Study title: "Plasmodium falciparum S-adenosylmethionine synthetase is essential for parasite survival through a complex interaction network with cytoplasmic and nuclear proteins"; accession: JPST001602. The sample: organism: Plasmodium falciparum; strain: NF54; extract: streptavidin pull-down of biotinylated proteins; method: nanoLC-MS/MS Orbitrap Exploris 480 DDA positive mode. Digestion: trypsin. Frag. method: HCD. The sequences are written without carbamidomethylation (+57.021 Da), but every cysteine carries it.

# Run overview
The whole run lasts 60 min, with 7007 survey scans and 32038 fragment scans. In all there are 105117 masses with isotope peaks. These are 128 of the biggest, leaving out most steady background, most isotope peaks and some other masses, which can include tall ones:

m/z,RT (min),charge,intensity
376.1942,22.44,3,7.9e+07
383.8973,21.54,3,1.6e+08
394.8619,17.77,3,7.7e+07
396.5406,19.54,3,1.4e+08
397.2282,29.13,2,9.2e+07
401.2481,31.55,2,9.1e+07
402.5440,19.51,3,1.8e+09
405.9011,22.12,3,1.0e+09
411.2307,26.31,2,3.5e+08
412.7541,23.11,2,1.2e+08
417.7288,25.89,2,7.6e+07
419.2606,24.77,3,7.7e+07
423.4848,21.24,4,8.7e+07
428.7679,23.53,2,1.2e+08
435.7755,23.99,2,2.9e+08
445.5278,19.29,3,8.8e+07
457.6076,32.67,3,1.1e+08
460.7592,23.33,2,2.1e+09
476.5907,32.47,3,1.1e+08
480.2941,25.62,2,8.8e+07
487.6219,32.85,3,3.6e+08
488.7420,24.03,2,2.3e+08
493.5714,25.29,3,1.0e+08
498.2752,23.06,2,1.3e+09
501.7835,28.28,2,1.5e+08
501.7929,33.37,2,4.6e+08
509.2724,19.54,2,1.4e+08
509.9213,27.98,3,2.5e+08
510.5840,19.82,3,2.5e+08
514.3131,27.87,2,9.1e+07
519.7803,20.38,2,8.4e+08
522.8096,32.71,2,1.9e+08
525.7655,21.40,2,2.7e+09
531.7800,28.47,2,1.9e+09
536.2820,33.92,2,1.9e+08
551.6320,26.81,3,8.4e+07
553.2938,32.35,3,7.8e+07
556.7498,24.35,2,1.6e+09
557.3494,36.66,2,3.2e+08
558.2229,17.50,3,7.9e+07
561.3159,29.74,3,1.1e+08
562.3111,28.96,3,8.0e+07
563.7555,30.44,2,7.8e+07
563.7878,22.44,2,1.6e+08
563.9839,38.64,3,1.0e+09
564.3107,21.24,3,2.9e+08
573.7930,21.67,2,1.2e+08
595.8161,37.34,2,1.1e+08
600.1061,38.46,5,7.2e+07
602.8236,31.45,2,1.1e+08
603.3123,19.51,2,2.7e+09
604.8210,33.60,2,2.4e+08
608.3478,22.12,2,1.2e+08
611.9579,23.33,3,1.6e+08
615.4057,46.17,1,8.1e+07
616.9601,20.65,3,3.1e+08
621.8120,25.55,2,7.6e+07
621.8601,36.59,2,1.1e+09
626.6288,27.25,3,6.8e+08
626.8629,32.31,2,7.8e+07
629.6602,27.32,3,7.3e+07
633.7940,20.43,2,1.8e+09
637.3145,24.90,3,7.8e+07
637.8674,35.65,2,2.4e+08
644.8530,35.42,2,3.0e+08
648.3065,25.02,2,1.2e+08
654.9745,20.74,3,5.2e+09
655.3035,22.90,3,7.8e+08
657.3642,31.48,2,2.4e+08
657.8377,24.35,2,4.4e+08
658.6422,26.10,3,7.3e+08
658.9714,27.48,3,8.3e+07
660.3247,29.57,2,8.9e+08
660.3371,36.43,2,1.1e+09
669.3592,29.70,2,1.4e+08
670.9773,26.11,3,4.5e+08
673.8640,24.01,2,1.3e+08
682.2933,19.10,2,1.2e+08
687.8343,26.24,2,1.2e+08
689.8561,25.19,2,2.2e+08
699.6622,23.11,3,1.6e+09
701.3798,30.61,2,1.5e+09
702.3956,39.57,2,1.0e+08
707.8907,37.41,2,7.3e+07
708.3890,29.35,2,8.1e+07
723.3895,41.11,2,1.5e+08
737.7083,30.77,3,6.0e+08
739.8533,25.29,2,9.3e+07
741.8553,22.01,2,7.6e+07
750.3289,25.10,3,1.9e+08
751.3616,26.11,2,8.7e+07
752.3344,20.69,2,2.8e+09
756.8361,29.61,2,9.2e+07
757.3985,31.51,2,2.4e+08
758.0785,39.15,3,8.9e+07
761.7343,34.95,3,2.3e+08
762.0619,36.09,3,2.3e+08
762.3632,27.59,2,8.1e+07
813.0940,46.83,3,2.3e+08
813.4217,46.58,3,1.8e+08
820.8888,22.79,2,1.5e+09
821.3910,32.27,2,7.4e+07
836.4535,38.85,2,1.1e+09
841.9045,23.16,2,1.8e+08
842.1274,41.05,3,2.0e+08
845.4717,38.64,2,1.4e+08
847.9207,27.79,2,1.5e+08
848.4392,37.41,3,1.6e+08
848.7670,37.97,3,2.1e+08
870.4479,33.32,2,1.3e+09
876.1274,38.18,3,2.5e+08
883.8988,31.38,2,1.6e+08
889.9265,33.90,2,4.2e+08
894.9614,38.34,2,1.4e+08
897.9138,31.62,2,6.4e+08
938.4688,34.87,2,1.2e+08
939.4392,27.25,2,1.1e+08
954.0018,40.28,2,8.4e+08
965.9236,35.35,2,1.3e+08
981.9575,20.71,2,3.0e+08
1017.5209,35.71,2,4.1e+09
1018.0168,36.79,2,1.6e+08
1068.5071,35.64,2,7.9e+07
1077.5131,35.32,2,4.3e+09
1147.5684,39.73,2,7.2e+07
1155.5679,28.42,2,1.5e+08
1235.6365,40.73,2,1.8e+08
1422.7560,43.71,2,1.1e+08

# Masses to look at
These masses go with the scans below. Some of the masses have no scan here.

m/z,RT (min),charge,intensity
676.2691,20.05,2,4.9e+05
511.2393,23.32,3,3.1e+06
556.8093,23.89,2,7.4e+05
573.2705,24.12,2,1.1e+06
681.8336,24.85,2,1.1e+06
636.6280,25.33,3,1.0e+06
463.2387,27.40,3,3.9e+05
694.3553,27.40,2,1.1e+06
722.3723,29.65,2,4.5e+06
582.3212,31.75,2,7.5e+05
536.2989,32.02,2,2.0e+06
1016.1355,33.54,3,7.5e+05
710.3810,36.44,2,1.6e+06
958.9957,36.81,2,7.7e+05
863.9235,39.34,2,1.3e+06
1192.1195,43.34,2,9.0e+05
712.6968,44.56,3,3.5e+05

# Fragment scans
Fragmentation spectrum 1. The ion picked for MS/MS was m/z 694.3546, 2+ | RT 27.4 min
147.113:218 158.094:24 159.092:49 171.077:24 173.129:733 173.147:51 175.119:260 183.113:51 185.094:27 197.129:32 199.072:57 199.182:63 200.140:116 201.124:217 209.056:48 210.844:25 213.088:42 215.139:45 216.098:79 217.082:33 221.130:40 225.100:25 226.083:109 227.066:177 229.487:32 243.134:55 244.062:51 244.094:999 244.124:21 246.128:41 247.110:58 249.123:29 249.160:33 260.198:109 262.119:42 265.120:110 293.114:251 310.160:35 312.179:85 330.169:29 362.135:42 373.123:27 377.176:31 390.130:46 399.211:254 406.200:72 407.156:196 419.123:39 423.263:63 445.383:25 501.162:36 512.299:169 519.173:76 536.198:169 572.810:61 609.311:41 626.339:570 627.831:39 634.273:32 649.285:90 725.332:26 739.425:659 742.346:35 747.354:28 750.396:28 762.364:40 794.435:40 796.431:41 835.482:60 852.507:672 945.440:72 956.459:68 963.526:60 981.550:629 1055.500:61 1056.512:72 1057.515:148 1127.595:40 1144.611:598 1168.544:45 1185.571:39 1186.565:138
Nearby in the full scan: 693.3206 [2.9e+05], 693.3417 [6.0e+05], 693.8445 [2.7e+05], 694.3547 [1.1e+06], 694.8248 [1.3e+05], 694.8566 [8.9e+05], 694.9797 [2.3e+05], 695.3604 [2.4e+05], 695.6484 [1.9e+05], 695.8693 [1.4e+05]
Rank 1: DQYELLNISHR 0.99
Annotation: {"175.12": "y1", "312.18": "y2", "399.21": "y3", "512.30": "y4", "626.34": "y5", "739.43": "y6", "852.51": "y7", "981.55": "y8", "1144.61": "y9", "572.81": "y9^2", "244.09": "b2", "407.16": "b3", "536.20": "b4", "649.29": "b5", "762.36": "b6", "158.09": "y1-NH3", "609.31": "y5-NH3", "835.48": "y7-NH3", "1127.60": "y9-NH3", "627.83": "y10-H2O^2", "226.08": "b2-H2O", "227.07": "b2-NH3", "390.13": "b3-NH3", "519.17": "b4-NH3", "216.10": "a2", "173.13": "int. IS-CO", "183.11": "int. IS-H2O", "201.12": "int. IS", "215.14": "int. EL-CO", "225.10": "int. SH", "243.13": "int. EL", "265.12": "int. YE-CO", "293.11": "int. YE", "406.20": "int. YEL"}

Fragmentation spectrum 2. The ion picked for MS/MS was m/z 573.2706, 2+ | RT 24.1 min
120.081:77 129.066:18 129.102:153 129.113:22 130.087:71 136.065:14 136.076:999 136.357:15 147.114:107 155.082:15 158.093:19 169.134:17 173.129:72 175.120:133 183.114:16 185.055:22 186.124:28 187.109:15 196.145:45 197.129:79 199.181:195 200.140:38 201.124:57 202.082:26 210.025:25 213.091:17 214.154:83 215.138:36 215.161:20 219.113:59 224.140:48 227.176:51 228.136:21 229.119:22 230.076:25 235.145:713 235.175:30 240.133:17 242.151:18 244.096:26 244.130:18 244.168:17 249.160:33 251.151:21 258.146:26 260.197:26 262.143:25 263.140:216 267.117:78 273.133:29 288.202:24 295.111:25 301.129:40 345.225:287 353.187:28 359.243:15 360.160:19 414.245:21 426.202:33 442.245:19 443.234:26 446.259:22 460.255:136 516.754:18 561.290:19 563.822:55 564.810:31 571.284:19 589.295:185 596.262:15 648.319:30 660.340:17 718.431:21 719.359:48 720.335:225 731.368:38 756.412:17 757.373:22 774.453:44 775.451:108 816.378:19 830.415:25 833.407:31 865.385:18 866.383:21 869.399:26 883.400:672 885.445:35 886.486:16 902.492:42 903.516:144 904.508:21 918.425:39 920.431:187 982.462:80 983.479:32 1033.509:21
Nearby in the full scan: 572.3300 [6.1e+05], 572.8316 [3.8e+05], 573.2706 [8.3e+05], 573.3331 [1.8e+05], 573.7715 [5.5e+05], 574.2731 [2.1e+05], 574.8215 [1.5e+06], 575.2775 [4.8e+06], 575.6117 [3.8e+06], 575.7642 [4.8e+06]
Rank 1: YVYMEN(deam)GIR 0.99
Annotation: {"175.12": "y1", "288.20": "y2", "345.23": "y3", "460.26": "y4", "589.30": "y5", "720.34": "y6", "883.40": "y7", "982.46": "y8", "263.14": "b2", "426.20": "b3", "158.09": "y1-NH3", "442.25": "y4-H2O", "571.28": "y5-H2O", "865.39": "y7-H2O", "235.15": "a2", "267.12": "int. YM-CO", "295.11": "int. YM", "129.11": "imm R", "136.08": "imm Y"}

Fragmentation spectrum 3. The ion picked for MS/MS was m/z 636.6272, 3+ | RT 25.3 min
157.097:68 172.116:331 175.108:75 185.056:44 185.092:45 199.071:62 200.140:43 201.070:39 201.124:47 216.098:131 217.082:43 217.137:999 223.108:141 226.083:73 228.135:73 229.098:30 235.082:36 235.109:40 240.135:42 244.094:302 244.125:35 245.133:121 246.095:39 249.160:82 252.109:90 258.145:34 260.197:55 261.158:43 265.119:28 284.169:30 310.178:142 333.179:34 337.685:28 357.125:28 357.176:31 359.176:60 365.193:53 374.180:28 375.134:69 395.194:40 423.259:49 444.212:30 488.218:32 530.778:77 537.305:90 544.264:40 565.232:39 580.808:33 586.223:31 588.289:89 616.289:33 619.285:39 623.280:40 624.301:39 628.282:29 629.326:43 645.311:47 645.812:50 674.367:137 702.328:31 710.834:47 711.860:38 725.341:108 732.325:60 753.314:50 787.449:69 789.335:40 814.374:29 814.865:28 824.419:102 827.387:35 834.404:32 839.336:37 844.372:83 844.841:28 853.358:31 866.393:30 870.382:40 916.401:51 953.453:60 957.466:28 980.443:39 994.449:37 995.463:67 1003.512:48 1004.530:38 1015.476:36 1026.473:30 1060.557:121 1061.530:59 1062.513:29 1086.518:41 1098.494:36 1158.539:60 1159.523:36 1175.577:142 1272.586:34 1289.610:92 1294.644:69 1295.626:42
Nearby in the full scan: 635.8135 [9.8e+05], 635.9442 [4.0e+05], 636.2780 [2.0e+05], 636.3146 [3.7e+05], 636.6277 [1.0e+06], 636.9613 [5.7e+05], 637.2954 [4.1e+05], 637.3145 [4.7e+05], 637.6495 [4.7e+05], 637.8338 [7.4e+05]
Rank 1: MINEMNN(deam)GTDIHNIYK 0.95
Annotation: {"310.18": "y2", "423.26": "y3", "537.31": "y4", "674.37": "y5", "337.69": "y5^2", "787.45": "y6", "1003.51": "y8", "1060.56": "y9", "530.78": "y9^2", "1175.58": "y10", "588.29": "y10^2", "1289.61": "y11", "645.31": "y11^2", "710.83": "y12^2", "245.13": "b2", "359.18": "b3", "488.22": "b4", "1158.54": "y10-NH3", "1272.59": "y11-NH3", "702.33": "y12-NH3^2", "217.14": "a2", "357.13": "int. NEM-H2O", "357.18": "int. INE", "365.19": "int. IHN", "375.13": "int. NEM", "645.81": "y11^2+i"}

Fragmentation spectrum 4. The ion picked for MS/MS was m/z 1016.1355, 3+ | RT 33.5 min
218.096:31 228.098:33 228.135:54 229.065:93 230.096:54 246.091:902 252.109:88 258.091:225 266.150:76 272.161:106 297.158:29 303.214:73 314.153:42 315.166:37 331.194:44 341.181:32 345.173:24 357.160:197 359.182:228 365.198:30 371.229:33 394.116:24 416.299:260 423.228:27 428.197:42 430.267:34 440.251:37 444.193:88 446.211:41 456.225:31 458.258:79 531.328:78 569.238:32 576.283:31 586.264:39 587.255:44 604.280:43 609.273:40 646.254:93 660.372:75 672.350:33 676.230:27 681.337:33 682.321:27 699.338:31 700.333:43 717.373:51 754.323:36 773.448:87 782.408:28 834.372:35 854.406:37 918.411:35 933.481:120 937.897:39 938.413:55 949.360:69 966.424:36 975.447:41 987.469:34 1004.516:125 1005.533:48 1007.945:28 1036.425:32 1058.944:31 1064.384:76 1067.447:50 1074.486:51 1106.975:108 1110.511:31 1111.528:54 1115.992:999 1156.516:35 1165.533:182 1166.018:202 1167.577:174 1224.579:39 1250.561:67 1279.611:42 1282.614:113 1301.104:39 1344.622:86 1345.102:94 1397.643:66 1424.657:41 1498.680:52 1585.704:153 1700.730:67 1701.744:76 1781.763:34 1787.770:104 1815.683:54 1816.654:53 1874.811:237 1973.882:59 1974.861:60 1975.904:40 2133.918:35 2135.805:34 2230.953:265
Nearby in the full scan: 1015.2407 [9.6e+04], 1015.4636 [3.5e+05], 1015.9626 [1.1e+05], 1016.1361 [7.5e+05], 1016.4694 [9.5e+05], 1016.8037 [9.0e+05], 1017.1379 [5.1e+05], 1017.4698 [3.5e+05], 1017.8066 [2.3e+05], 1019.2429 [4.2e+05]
Rank 1: MNISTGIVPCVSSDSTDDYACLEDIRK 0.99
Annotation: {"303.21": "y2", "416.30": "y3", "531.33": "y4", "660.37": "y5", "773.45": "y6", "933.48": "y7", "1004.52": "y8", "1167.58": "y9", "1282.61": "y10", "1397.64": "y11", "1498.68": "y12", "1585.70": "y13", "1700.73": "y14", "1787.77": "y15", "1874.81": "y16", "937.90": "y16^2", "1973.88": "y17", "2133.92": "y18", "1067.45": "y18^2", "2230.95": "y19", "1115.99": "y19^2", "1165.53": "y20^2", "1250.56": "y22^2", "1301.10": "y23^2", "1344.62": "y24^2", "246.09": "b2", "446.21": "b4", "604.28": "b6", "717.37": "b7", "1058.94": "y18-NH3^2", "1106.98": "y19-H2O^2", "1156.52": "y20-H2O^2", "229.07": "b2-NH3", "428.20": "b4-H2O", "586.26": "b6-H2O", "587.26": "b6-NH3", "699.34": "b7-H2O", "700.33": "b7-NH3", "218.10": "a2", "576.28": "a6", "228.14": "int. NI", "230.10": "int. PC-CO", "258.09": "int. PC", "272.16": "int. TGI", "297.16": "int. NIS-H2O", "315.17": "int. NIS", "357.16": "int. VPC", "371.23": "int. TGIV", "444.19": "int. PCVS", "456.23": "int. VPCV", "646.25": "int. PCVSSD", "1701.74": "y14+i"}

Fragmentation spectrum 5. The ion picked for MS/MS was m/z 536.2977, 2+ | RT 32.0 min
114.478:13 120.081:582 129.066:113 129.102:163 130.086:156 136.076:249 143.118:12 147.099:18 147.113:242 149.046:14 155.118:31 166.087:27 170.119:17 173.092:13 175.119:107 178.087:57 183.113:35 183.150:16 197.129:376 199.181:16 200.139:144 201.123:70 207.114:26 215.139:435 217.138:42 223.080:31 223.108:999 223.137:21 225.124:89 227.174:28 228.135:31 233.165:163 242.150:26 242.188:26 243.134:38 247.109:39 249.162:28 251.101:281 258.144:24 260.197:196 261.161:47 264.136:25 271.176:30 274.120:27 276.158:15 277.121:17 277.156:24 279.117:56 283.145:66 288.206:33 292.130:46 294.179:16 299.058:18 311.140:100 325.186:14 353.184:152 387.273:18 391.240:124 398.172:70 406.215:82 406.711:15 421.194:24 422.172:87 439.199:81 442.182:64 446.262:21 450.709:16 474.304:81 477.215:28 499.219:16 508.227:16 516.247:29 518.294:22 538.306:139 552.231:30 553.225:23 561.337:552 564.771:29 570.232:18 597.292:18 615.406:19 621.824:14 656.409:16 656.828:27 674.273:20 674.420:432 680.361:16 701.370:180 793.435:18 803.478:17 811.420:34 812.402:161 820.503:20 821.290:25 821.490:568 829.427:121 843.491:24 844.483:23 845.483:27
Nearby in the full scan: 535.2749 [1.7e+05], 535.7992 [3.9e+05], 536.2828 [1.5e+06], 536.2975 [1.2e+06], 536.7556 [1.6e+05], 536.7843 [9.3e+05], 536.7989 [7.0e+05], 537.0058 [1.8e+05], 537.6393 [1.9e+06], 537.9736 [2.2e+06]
Rank 1: SYFISSVIR 0.99
Annotation: {"175.12": "y1", "288.21": "y2", "387.27": "y3", "474.30": "y4", "561.34": "y5", "674.42": "y6", "821.49": "y7", "251.10": "b2", "398.17": "b3", "271.18": "y2-NH3", "656.41": "y6-H2O", "803.48": "y7-H2O", "223.11": "a2", "183.11": "int. IS-H2O", "201.12": "int. IS", "233.17": "int. FI-CO", "261.16": "int. FI", "283.15": "int. YF-CO", "311.14": "int. YF", "120.08": "imm F", "136.08": "imm Y"}

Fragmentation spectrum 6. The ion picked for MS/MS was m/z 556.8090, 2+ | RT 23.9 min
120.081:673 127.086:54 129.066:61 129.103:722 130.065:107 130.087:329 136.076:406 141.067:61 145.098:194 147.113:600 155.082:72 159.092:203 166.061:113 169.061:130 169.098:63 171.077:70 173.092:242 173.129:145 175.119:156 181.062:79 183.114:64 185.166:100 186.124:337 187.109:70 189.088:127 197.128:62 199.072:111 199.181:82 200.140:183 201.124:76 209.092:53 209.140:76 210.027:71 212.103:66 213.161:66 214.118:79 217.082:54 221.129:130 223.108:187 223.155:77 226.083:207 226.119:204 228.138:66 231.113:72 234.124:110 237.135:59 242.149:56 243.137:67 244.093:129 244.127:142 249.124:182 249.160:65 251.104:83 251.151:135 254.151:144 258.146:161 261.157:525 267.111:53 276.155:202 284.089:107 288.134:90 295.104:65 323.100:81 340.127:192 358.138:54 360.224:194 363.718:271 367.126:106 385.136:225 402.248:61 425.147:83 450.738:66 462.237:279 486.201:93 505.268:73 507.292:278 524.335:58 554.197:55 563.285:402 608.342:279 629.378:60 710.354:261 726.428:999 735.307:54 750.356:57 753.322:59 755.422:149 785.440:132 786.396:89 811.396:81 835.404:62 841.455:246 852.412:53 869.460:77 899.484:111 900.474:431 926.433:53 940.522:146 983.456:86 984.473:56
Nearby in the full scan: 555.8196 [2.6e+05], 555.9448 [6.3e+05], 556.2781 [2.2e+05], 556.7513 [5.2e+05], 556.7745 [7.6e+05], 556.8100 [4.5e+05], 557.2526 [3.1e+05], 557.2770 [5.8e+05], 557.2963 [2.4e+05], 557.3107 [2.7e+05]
Rank 1: ATVDPNINIR 0.99
Annotation: {"175.12": "y1", "402.25": "y3", "629.38": "y5", "726.43": "y6", "363.72": "y6^2", "841.46": "y7", "940.52": "y8", "173.09": "b2", "155.08": "b2-H2O", "254.15": "b3-H2O", "145.10": "a2"}

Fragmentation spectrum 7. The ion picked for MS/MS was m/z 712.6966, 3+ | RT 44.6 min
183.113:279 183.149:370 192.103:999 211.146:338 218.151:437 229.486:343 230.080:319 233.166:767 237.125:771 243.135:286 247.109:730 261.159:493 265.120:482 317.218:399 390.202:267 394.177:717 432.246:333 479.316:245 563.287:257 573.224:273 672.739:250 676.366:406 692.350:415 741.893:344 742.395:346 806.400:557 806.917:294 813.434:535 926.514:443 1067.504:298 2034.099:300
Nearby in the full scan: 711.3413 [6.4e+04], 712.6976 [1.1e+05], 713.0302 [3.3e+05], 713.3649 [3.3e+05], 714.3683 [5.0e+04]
Rank 1: YTFIEVNDDILHMIDVAK 0.99
Annotation: {"218.15": "y2", "317.22": "y3", "432.25": "y4", "676.37": "y6", "813.43": "y7", "926.51": "y8", "692.35": "y12^2", "741.89": "y13^2", "806.40": "y14^2", "265.12": "b2", "247.11": "b2-H2O", "394.18": "b3-H2O", "237.13": "a2", "233.17": "int. FI-CO", "243.14": "int. IE", "261.16": "int. FI", "390.20": "int. FIE", "742.40": "y13^2+i"}

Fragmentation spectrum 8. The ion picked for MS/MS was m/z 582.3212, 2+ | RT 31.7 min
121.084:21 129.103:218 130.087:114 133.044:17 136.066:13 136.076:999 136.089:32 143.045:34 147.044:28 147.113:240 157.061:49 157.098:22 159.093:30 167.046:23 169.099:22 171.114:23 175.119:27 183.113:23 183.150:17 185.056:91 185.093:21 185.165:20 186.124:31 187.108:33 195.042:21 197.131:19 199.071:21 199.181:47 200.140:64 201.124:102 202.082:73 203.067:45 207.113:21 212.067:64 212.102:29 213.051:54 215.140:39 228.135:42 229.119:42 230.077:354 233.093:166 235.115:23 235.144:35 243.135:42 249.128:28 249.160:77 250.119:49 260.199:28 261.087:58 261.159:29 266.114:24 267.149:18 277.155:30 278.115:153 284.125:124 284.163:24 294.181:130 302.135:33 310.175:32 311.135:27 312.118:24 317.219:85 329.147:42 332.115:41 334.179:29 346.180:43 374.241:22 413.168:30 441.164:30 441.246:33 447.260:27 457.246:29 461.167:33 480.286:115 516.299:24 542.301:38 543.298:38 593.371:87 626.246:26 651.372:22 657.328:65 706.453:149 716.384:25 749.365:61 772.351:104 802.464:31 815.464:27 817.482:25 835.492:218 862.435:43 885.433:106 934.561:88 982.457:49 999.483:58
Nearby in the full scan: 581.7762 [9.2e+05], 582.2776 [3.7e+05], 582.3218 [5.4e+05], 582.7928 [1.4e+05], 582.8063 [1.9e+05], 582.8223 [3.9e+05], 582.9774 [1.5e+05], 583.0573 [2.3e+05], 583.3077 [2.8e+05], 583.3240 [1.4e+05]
Rank 1: DNVELLYGIK 0.99
Annotation: {"147.11": "y1", "260.20": "y2", "317.22": "y3", "480.29": "y4", "593.37": "y5", "706.45": "y6", "835.49": "y7", "934.56": "y8", "230.08": "b2", "329.15": "b3", "129.10": "y1-H2O", "130.09": "y1-NH3", "817.48": "y7-H2O", "516.30": "y9-NH3^2", "212.07": "b2-H2O", "213.05": "b2-NH3", "311.14": "b3-H2O", "312.12": "b3-NH3", "441.16": "b4-NH3", "202.08": "a2", "171.11": "int. GI", "201.12": "int. VE-CO", "215.14": "int. EL-CO", "229.12": "int. VE", "243.14": "int. EL", "249.16": "int. LY-CO", "277.16": "int. LY", "334.18": "int. LYG", "447.26": "int. LLYG", "136.08": "imm Y"}
Likely interfering peptide: YNIDDTFFK/2 at m/z 581.78, with b2 278.12, y2 294.18, y4 542.30, y5 657.33, y6 772.35, y7 885.43, y8 999.48

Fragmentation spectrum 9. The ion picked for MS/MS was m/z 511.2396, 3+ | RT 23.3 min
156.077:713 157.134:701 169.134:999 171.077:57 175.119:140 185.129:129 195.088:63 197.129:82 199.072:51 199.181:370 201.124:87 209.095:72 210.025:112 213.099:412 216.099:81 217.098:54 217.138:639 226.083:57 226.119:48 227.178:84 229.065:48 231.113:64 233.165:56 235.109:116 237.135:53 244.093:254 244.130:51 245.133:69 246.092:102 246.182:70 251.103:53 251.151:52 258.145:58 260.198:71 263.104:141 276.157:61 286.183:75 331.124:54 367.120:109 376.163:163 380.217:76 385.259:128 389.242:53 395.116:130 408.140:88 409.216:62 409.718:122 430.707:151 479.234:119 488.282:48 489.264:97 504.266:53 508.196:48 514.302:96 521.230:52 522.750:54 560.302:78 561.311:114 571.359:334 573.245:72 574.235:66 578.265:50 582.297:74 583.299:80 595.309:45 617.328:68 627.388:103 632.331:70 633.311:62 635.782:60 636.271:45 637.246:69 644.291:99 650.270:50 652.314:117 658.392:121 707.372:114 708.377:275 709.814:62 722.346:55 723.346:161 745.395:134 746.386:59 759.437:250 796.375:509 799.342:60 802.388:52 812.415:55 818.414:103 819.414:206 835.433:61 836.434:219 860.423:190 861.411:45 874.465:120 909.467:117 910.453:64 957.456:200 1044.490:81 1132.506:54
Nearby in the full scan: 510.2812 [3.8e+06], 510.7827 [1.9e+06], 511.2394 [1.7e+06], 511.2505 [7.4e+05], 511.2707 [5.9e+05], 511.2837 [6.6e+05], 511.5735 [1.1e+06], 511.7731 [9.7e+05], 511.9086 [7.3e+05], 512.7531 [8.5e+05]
Rank 1: IMNESPHAYLYGH 0.99
Annotation: {"156.08": "y1", "213.10": "y2", "376.16": "y3", "652.31": "y5", "723.35": "y6", "430.71": "y7^2", "957.46": "y8", "479.23": "y8^2", "1044.49": "y9", "522.75": "y9^2", "644.29": "y11^2", "709.81": "y12^2", "245.13": "b2", "195.09": "y2-H2O", "578.27": "y10-H2O^2", "635.78": "y11-NH3^2", "217.14": "a2", "331.12": "int. NES"}

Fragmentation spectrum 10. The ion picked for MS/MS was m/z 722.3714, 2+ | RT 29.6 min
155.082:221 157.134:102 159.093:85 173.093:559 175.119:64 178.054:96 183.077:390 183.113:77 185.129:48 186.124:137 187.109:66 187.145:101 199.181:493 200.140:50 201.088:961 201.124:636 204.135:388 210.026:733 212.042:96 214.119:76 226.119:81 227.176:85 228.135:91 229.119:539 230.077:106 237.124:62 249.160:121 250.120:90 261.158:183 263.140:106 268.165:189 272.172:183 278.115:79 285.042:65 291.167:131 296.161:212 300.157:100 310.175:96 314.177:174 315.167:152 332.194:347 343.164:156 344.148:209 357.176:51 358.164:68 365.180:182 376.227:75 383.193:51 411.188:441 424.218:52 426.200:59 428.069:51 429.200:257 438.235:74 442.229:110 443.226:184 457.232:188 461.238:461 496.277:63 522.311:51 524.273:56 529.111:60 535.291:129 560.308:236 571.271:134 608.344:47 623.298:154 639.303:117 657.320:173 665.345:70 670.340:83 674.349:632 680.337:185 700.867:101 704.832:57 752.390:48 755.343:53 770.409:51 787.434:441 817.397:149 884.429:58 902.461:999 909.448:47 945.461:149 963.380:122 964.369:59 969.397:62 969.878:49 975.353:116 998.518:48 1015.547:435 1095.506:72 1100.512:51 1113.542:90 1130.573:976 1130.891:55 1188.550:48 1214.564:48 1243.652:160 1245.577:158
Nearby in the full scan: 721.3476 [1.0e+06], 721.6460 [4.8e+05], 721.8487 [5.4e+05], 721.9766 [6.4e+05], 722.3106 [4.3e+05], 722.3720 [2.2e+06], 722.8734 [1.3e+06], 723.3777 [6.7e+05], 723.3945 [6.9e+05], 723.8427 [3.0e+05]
Rank 1: EAIDLDINVEQGK 0.99
Annotation: {"204.14": "y2", "332.19": "y3", "461.24": "y4", "560.31": "y5", "674.35": "y6", "787.43": "y7", "902.46": "y8", "1015.55": "y9", "1130.57": "y10", "1243.65": "y11", "201.09": "b2", "429.20": "b4", "186.12": "y2-H2O", "187.11": "y2-NH3", "315.17": "y3-NH3", "443.23": "y4-H2O", "770.41": "y7-NH3", "998.52": "y9-NH3", "1113.54": "y10-NH3", "183.08": "b2-H2O", "296.16": "b3-H2O", "411.19": "b4-H2O", "524.27": "b5-H2O", "639.30": "b6-H2O", "752.39": "b7-H2O", "173.09": "a2", "157.13": "int. AI-CO", "185.13": "int. AI", "200.14": "int. IN-CO", "201.12": "int. ID-CO", "214.12": "int. NV", "228.14": "int. IN", "229.12": "int. ID", "300.16": "int. AID", "343.16": "int. DIN", "344.15": "int. DLD", "357.18": "int. VEQ", "442.23": "int. DINV", "457.23": "int. IDLD"}

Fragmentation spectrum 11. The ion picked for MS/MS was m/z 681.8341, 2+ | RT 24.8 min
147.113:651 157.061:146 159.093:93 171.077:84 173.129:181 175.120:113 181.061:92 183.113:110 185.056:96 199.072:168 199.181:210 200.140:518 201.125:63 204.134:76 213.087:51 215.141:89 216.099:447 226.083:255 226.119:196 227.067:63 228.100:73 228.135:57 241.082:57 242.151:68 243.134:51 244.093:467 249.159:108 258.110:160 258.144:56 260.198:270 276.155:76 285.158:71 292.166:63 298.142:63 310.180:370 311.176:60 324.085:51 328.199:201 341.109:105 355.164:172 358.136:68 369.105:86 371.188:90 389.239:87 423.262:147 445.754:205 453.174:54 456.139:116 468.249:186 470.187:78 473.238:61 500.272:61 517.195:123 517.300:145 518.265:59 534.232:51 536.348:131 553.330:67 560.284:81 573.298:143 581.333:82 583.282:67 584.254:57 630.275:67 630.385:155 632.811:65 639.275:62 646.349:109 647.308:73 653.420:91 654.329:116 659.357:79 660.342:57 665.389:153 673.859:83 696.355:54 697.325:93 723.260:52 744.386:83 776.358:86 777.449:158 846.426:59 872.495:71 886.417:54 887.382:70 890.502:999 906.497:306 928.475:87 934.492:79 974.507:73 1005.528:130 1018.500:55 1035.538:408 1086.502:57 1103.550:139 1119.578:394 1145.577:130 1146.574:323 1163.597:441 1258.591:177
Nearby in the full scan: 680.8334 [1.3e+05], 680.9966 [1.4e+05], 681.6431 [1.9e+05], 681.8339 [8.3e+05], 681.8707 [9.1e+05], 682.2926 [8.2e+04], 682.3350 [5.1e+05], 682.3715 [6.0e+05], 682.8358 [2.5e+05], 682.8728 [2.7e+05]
Rank 1: NENDPQELLYK 0.99
Annotation: {"147.11": "y1", "310.18": "y2", "423.26": "y3", "536.35": "y4", "665.39": "y5", "890.50": "y7", "445.75": "y7^2", "1005.53": "y8", "1119.58": "y9", "560.28": "y9^2", "244.09": "b2", "358.14": "b3", "292.17": "y2-H2O", "872.50": "y7-H2O", "226.08": "b2-H2O", "227.07": "b2-NH3", "341.11": "b3-NH3", "456.14": "b4-NH3", "216.10": "a2", "355.16": "int. PQE", "468.25": "int. PQEL", "470.19": "int. DPQE", "581.33": "int. PQELL"}

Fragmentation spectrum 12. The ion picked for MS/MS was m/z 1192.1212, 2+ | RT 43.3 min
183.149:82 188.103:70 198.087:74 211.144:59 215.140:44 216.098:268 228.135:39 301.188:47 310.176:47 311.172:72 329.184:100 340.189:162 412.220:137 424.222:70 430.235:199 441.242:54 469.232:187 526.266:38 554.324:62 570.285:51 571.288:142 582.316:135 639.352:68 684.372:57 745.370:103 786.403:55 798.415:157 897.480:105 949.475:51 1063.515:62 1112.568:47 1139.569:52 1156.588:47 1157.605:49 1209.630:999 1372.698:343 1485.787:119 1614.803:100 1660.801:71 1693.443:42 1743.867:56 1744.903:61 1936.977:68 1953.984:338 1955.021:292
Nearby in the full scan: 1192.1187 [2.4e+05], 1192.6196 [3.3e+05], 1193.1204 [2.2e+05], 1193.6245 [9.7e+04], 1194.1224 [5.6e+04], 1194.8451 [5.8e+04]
Rank 1: NTLTPLEELYPTNVNLFNYK 0.99
Annotation: {"310.18": "y2", "424.22": "y3", "571.29": "y4", "684.37": "y5", "798.42": "y6", "897.48": "y7", "1112.57": "y9", "1209.63": "y10", "1485.79": "y12", "1614.80": "y13", "1743.87": "y14", "1953.98": "y16", "216.10": "b2", "329.18": "b3", "430.24": "b4", "1372.70": "b12", "1936.98": "y16-NH3", "198.09": "b2-H2O", "311.17": "b3-H2O", "412.22": "b4-H2O", "1156.59": "b10-H2O", "188.10": "a2", "301.19": "a3", "183.15": "int. PL-CO", "211.14": "int. PL", "215.14": "int. TL", "228.14": "int. NL", "340.19": "int. PLE", "469.23": "int. PLEE", "526.27": "int. PTNVN", "582.32": "int. PLEEL"}

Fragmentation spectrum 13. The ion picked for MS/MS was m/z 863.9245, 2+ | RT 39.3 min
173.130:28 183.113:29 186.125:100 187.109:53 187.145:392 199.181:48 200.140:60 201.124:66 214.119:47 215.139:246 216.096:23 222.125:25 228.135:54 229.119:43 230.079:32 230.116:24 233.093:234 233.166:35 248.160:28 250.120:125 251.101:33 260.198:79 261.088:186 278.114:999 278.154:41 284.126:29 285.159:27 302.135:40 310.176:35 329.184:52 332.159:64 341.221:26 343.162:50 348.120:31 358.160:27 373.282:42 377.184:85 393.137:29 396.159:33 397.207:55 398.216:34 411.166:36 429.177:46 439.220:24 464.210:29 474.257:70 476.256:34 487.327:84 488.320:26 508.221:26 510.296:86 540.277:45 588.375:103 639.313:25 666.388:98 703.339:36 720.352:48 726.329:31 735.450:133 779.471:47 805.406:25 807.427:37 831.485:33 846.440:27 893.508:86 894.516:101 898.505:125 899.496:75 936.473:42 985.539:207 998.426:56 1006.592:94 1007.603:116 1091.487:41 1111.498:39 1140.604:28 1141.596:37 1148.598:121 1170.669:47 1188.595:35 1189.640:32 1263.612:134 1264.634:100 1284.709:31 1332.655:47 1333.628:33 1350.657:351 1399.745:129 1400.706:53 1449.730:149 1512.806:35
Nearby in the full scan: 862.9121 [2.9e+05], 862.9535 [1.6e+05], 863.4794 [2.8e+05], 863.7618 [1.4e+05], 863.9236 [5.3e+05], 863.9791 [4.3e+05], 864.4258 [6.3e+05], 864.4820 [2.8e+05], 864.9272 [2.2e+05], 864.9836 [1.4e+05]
Rank 1: YNVSDYSYFTNLLK 0.99
Annotation: {"260.20": "y2", "373.28": "y3", "487.33": "y4", "588.38": "y5", "735.45": "y6", "898.51": "y7", "985.54": "y8", "1148.60": "y9", "1350.66": "y11", "1449.73": "y12", "278.11": "b2", "377.18": "b3", "464.21": "b4", "1332.66": "y11-H2O", "1333.63": "y11-NH3", "261.09": "b2-NH3", "250.12": "a2", "186.13": "int. NV-CO", "187.11": "int. VS", "200.14": "int. NL-CO", "214.12": "int. NV", "228.14": "int. NL", "284.13": "int. VSD-H2O", "302.14": "int. VSD", "329.18": "int. TNL", "341.22": "int. NLL"}
Likely interfering peptide: TLIDNYINIGVISYK/2 at m/z 863.48, with b2 215.14, y2 310.18, y3 397.21, y4 510.30, y6 666.39, y7 779.47, y8 893.51, y9 1006.59

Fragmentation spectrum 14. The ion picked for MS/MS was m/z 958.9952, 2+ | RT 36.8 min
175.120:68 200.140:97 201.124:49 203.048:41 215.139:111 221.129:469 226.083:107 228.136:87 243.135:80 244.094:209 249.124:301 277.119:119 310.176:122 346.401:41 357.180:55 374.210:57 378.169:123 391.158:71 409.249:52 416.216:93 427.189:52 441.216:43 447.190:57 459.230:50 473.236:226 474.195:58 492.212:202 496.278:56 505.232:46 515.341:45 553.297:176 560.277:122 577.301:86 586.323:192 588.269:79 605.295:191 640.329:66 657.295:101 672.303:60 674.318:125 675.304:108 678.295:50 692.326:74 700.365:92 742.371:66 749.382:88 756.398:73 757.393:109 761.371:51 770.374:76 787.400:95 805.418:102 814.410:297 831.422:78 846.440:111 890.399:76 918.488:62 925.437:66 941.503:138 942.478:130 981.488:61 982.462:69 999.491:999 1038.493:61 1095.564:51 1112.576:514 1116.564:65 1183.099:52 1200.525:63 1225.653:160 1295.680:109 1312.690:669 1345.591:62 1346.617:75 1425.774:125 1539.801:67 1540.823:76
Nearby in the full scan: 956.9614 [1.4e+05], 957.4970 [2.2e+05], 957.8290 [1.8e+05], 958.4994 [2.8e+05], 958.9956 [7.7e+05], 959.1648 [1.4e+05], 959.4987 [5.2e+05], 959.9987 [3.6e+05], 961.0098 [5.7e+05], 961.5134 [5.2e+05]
Rank 1: TFENISLIGQGGFGSVYK 0.99
Annotation: {"310.18": "y2", "409.25": "y3", "496.28": "y4", "553.30": "y5", "700.37": "y6", "757.39": "y7", "814.41": "y8", "942.48": "y9", "999.49": "y10", "1112.58": "y11", "1225.65": "y12", "1312.69": "y13", "1425.77": "y14", "1539.80": "y15", "249.12": "b2", "378.17": "b3", "492.21": "b4", "605.30": "b5", "692.33": "b6", "805.42": "b7", "918.49": "b8", "925.44": "y9-NH3", "981.49": "y10-H2O", "982.46": "y10-NH3", "1095.56": "y11-NH3", "1295.68": "y13-NH3", "474.20": "b4-H2O", "588.27": "b5-NH3", "674.32": "b6-H2O", "675.30": "b6-NH3", "787.40": "b7-H2O", "221.13": "a2", "577.30": "a5", "200.14": "int. NI-CO", "201.12": "int. IS", "226.08": "int. EN-H2O", "228.14": "int. NI", "244.09": "int. EN", "277.12": "int. FE", "357.18": "int. ENI"}

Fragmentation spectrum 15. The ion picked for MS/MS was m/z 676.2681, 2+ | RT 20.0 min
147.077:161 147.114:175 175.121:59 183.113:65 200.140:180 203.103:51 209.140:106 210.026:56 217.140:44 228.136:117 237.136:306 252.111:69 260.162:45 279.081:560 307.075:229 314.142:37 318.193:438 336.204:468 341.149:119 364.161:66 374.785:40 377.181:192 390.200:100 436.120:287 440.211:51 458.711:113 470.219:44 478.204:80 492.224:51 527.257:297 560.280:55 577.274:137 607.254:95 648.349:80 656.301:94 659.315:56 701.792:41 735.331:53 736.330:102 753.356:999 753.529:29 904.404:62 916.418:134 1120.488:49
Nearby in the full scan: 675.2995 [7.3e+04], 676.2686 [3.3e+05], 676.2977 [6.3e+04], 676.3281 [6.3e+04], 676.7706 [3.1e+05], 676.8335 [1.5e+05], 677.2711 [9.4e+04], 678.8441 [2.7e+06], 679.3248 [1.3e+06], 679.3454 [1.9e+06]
Rank 1: no reliable match

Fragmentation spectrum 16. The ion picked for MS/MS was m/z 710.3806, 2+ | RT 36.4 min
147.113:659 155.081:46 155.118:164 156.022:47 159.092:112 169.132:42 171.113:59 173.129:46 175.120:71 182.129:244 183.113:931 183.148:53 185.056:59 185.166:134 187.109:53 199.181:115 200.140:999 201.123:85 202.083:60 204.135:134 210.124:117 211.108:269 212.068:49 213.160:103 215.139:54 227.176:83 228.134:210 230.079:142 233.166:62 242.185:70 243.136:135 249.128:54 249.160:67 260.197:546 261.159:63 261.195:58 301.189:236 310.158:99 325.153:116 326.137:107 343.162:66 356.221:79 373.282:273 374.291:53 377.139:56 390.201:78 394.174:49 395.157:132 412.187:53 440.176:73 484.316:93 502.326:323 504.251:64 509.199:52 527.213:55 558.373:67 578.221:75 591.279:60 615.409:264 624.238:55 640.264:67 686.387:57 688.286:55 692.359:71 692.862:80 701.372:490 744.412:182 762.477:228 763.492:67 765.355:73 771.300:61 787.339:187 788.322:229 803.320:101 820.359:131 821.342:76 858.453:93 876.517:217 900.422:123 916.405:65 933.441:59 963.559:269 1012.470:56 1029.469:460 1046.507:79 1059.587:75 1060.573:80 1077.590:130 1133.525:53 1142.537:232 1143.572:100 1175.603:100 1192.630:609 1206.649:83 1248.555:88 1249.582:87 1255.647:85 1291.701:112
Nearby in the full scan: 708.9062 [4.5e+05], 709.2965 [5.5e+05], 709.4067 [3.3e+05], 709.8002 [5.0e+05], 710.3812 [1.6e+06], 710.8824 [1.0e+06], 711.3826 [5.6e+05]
Rank 1: QVDNSNFLEILK 0.99
Annotation: {"147.11": "y1", "260.20": "y2", "373.28": "y3", "502.33": "y4", "615.41": "y5", "762.48": "y6", "876.52": "y7", "963.56": "y8", "1077.59": "y9", "1192.63": "y10", "1291.70": "y11", "228.13": "b2", "343.16": "b3", "242.19": "y2-H2O", "484.32": "y4-H2O", "1059.59": "y9-H2O", "1060.57": "y9-NH3", "1175.60": "y10-NH3", "210.12": "b2-H2O", "211.11": "b2-NH3", "325.15": "b3-H2O", "326.14": "b3-NH3", "440.18": "b4-NH3", "527.21": "b5-NH3", "640.26": "b6-H2O", "787.34": "b7-H2O", "788.32": "b7-NH3", "900.42": "b8-H2O", "1029.47": "b9-H2O", "1142.54": "b10-H2O", "1255.65": "b11-H2O", "200.14": "a2", "701.37": "prec-H2O^2", "199.18": "int. IL-CO", "202.08": "int. NS", "215.14": "int. LE-CO", "227.18": "int. IL", "230.08": "int. DN", "233.17": "int. FL-CO", "243.14": "int. LE", "261.16": "int. FL", "356.22": "int. LEI", "390.20": "int. FLE"}

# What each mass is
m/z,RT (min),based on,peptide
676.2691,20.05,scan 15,not assigned
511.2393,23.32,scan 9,IMNESPHAYLYGH
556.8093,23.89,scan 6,ATVDPNINIR
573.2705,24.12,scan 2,YVYMEN(deam)GIR
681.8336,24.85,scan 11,NENDPQELLYK
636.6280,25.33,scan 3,MINEMNN(deam)GTDIHNIYK
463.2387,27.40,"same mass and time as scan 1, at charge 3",DQYELLNISHR
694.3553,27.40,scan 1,DQYELLNISHR
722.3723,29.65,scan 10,EAIDLDINVEQGK
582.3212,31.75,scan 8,DNVELLYGIK
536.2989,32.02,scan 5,SYFISSVIR
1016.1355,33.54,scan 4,MNISTGIVPCVSSDSTDDYACLEDIRK
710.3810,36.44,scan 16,QVDNSNFLEILK
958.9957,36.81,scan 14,TFENISLIGQGGFGSVYK
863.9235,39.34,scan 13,YNVSDYSYFTNLLK
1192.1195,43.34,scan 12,NTLTPLEELYPTNVNLFNYK
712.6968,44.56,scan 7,YTFIEVNDDILHMIDVAK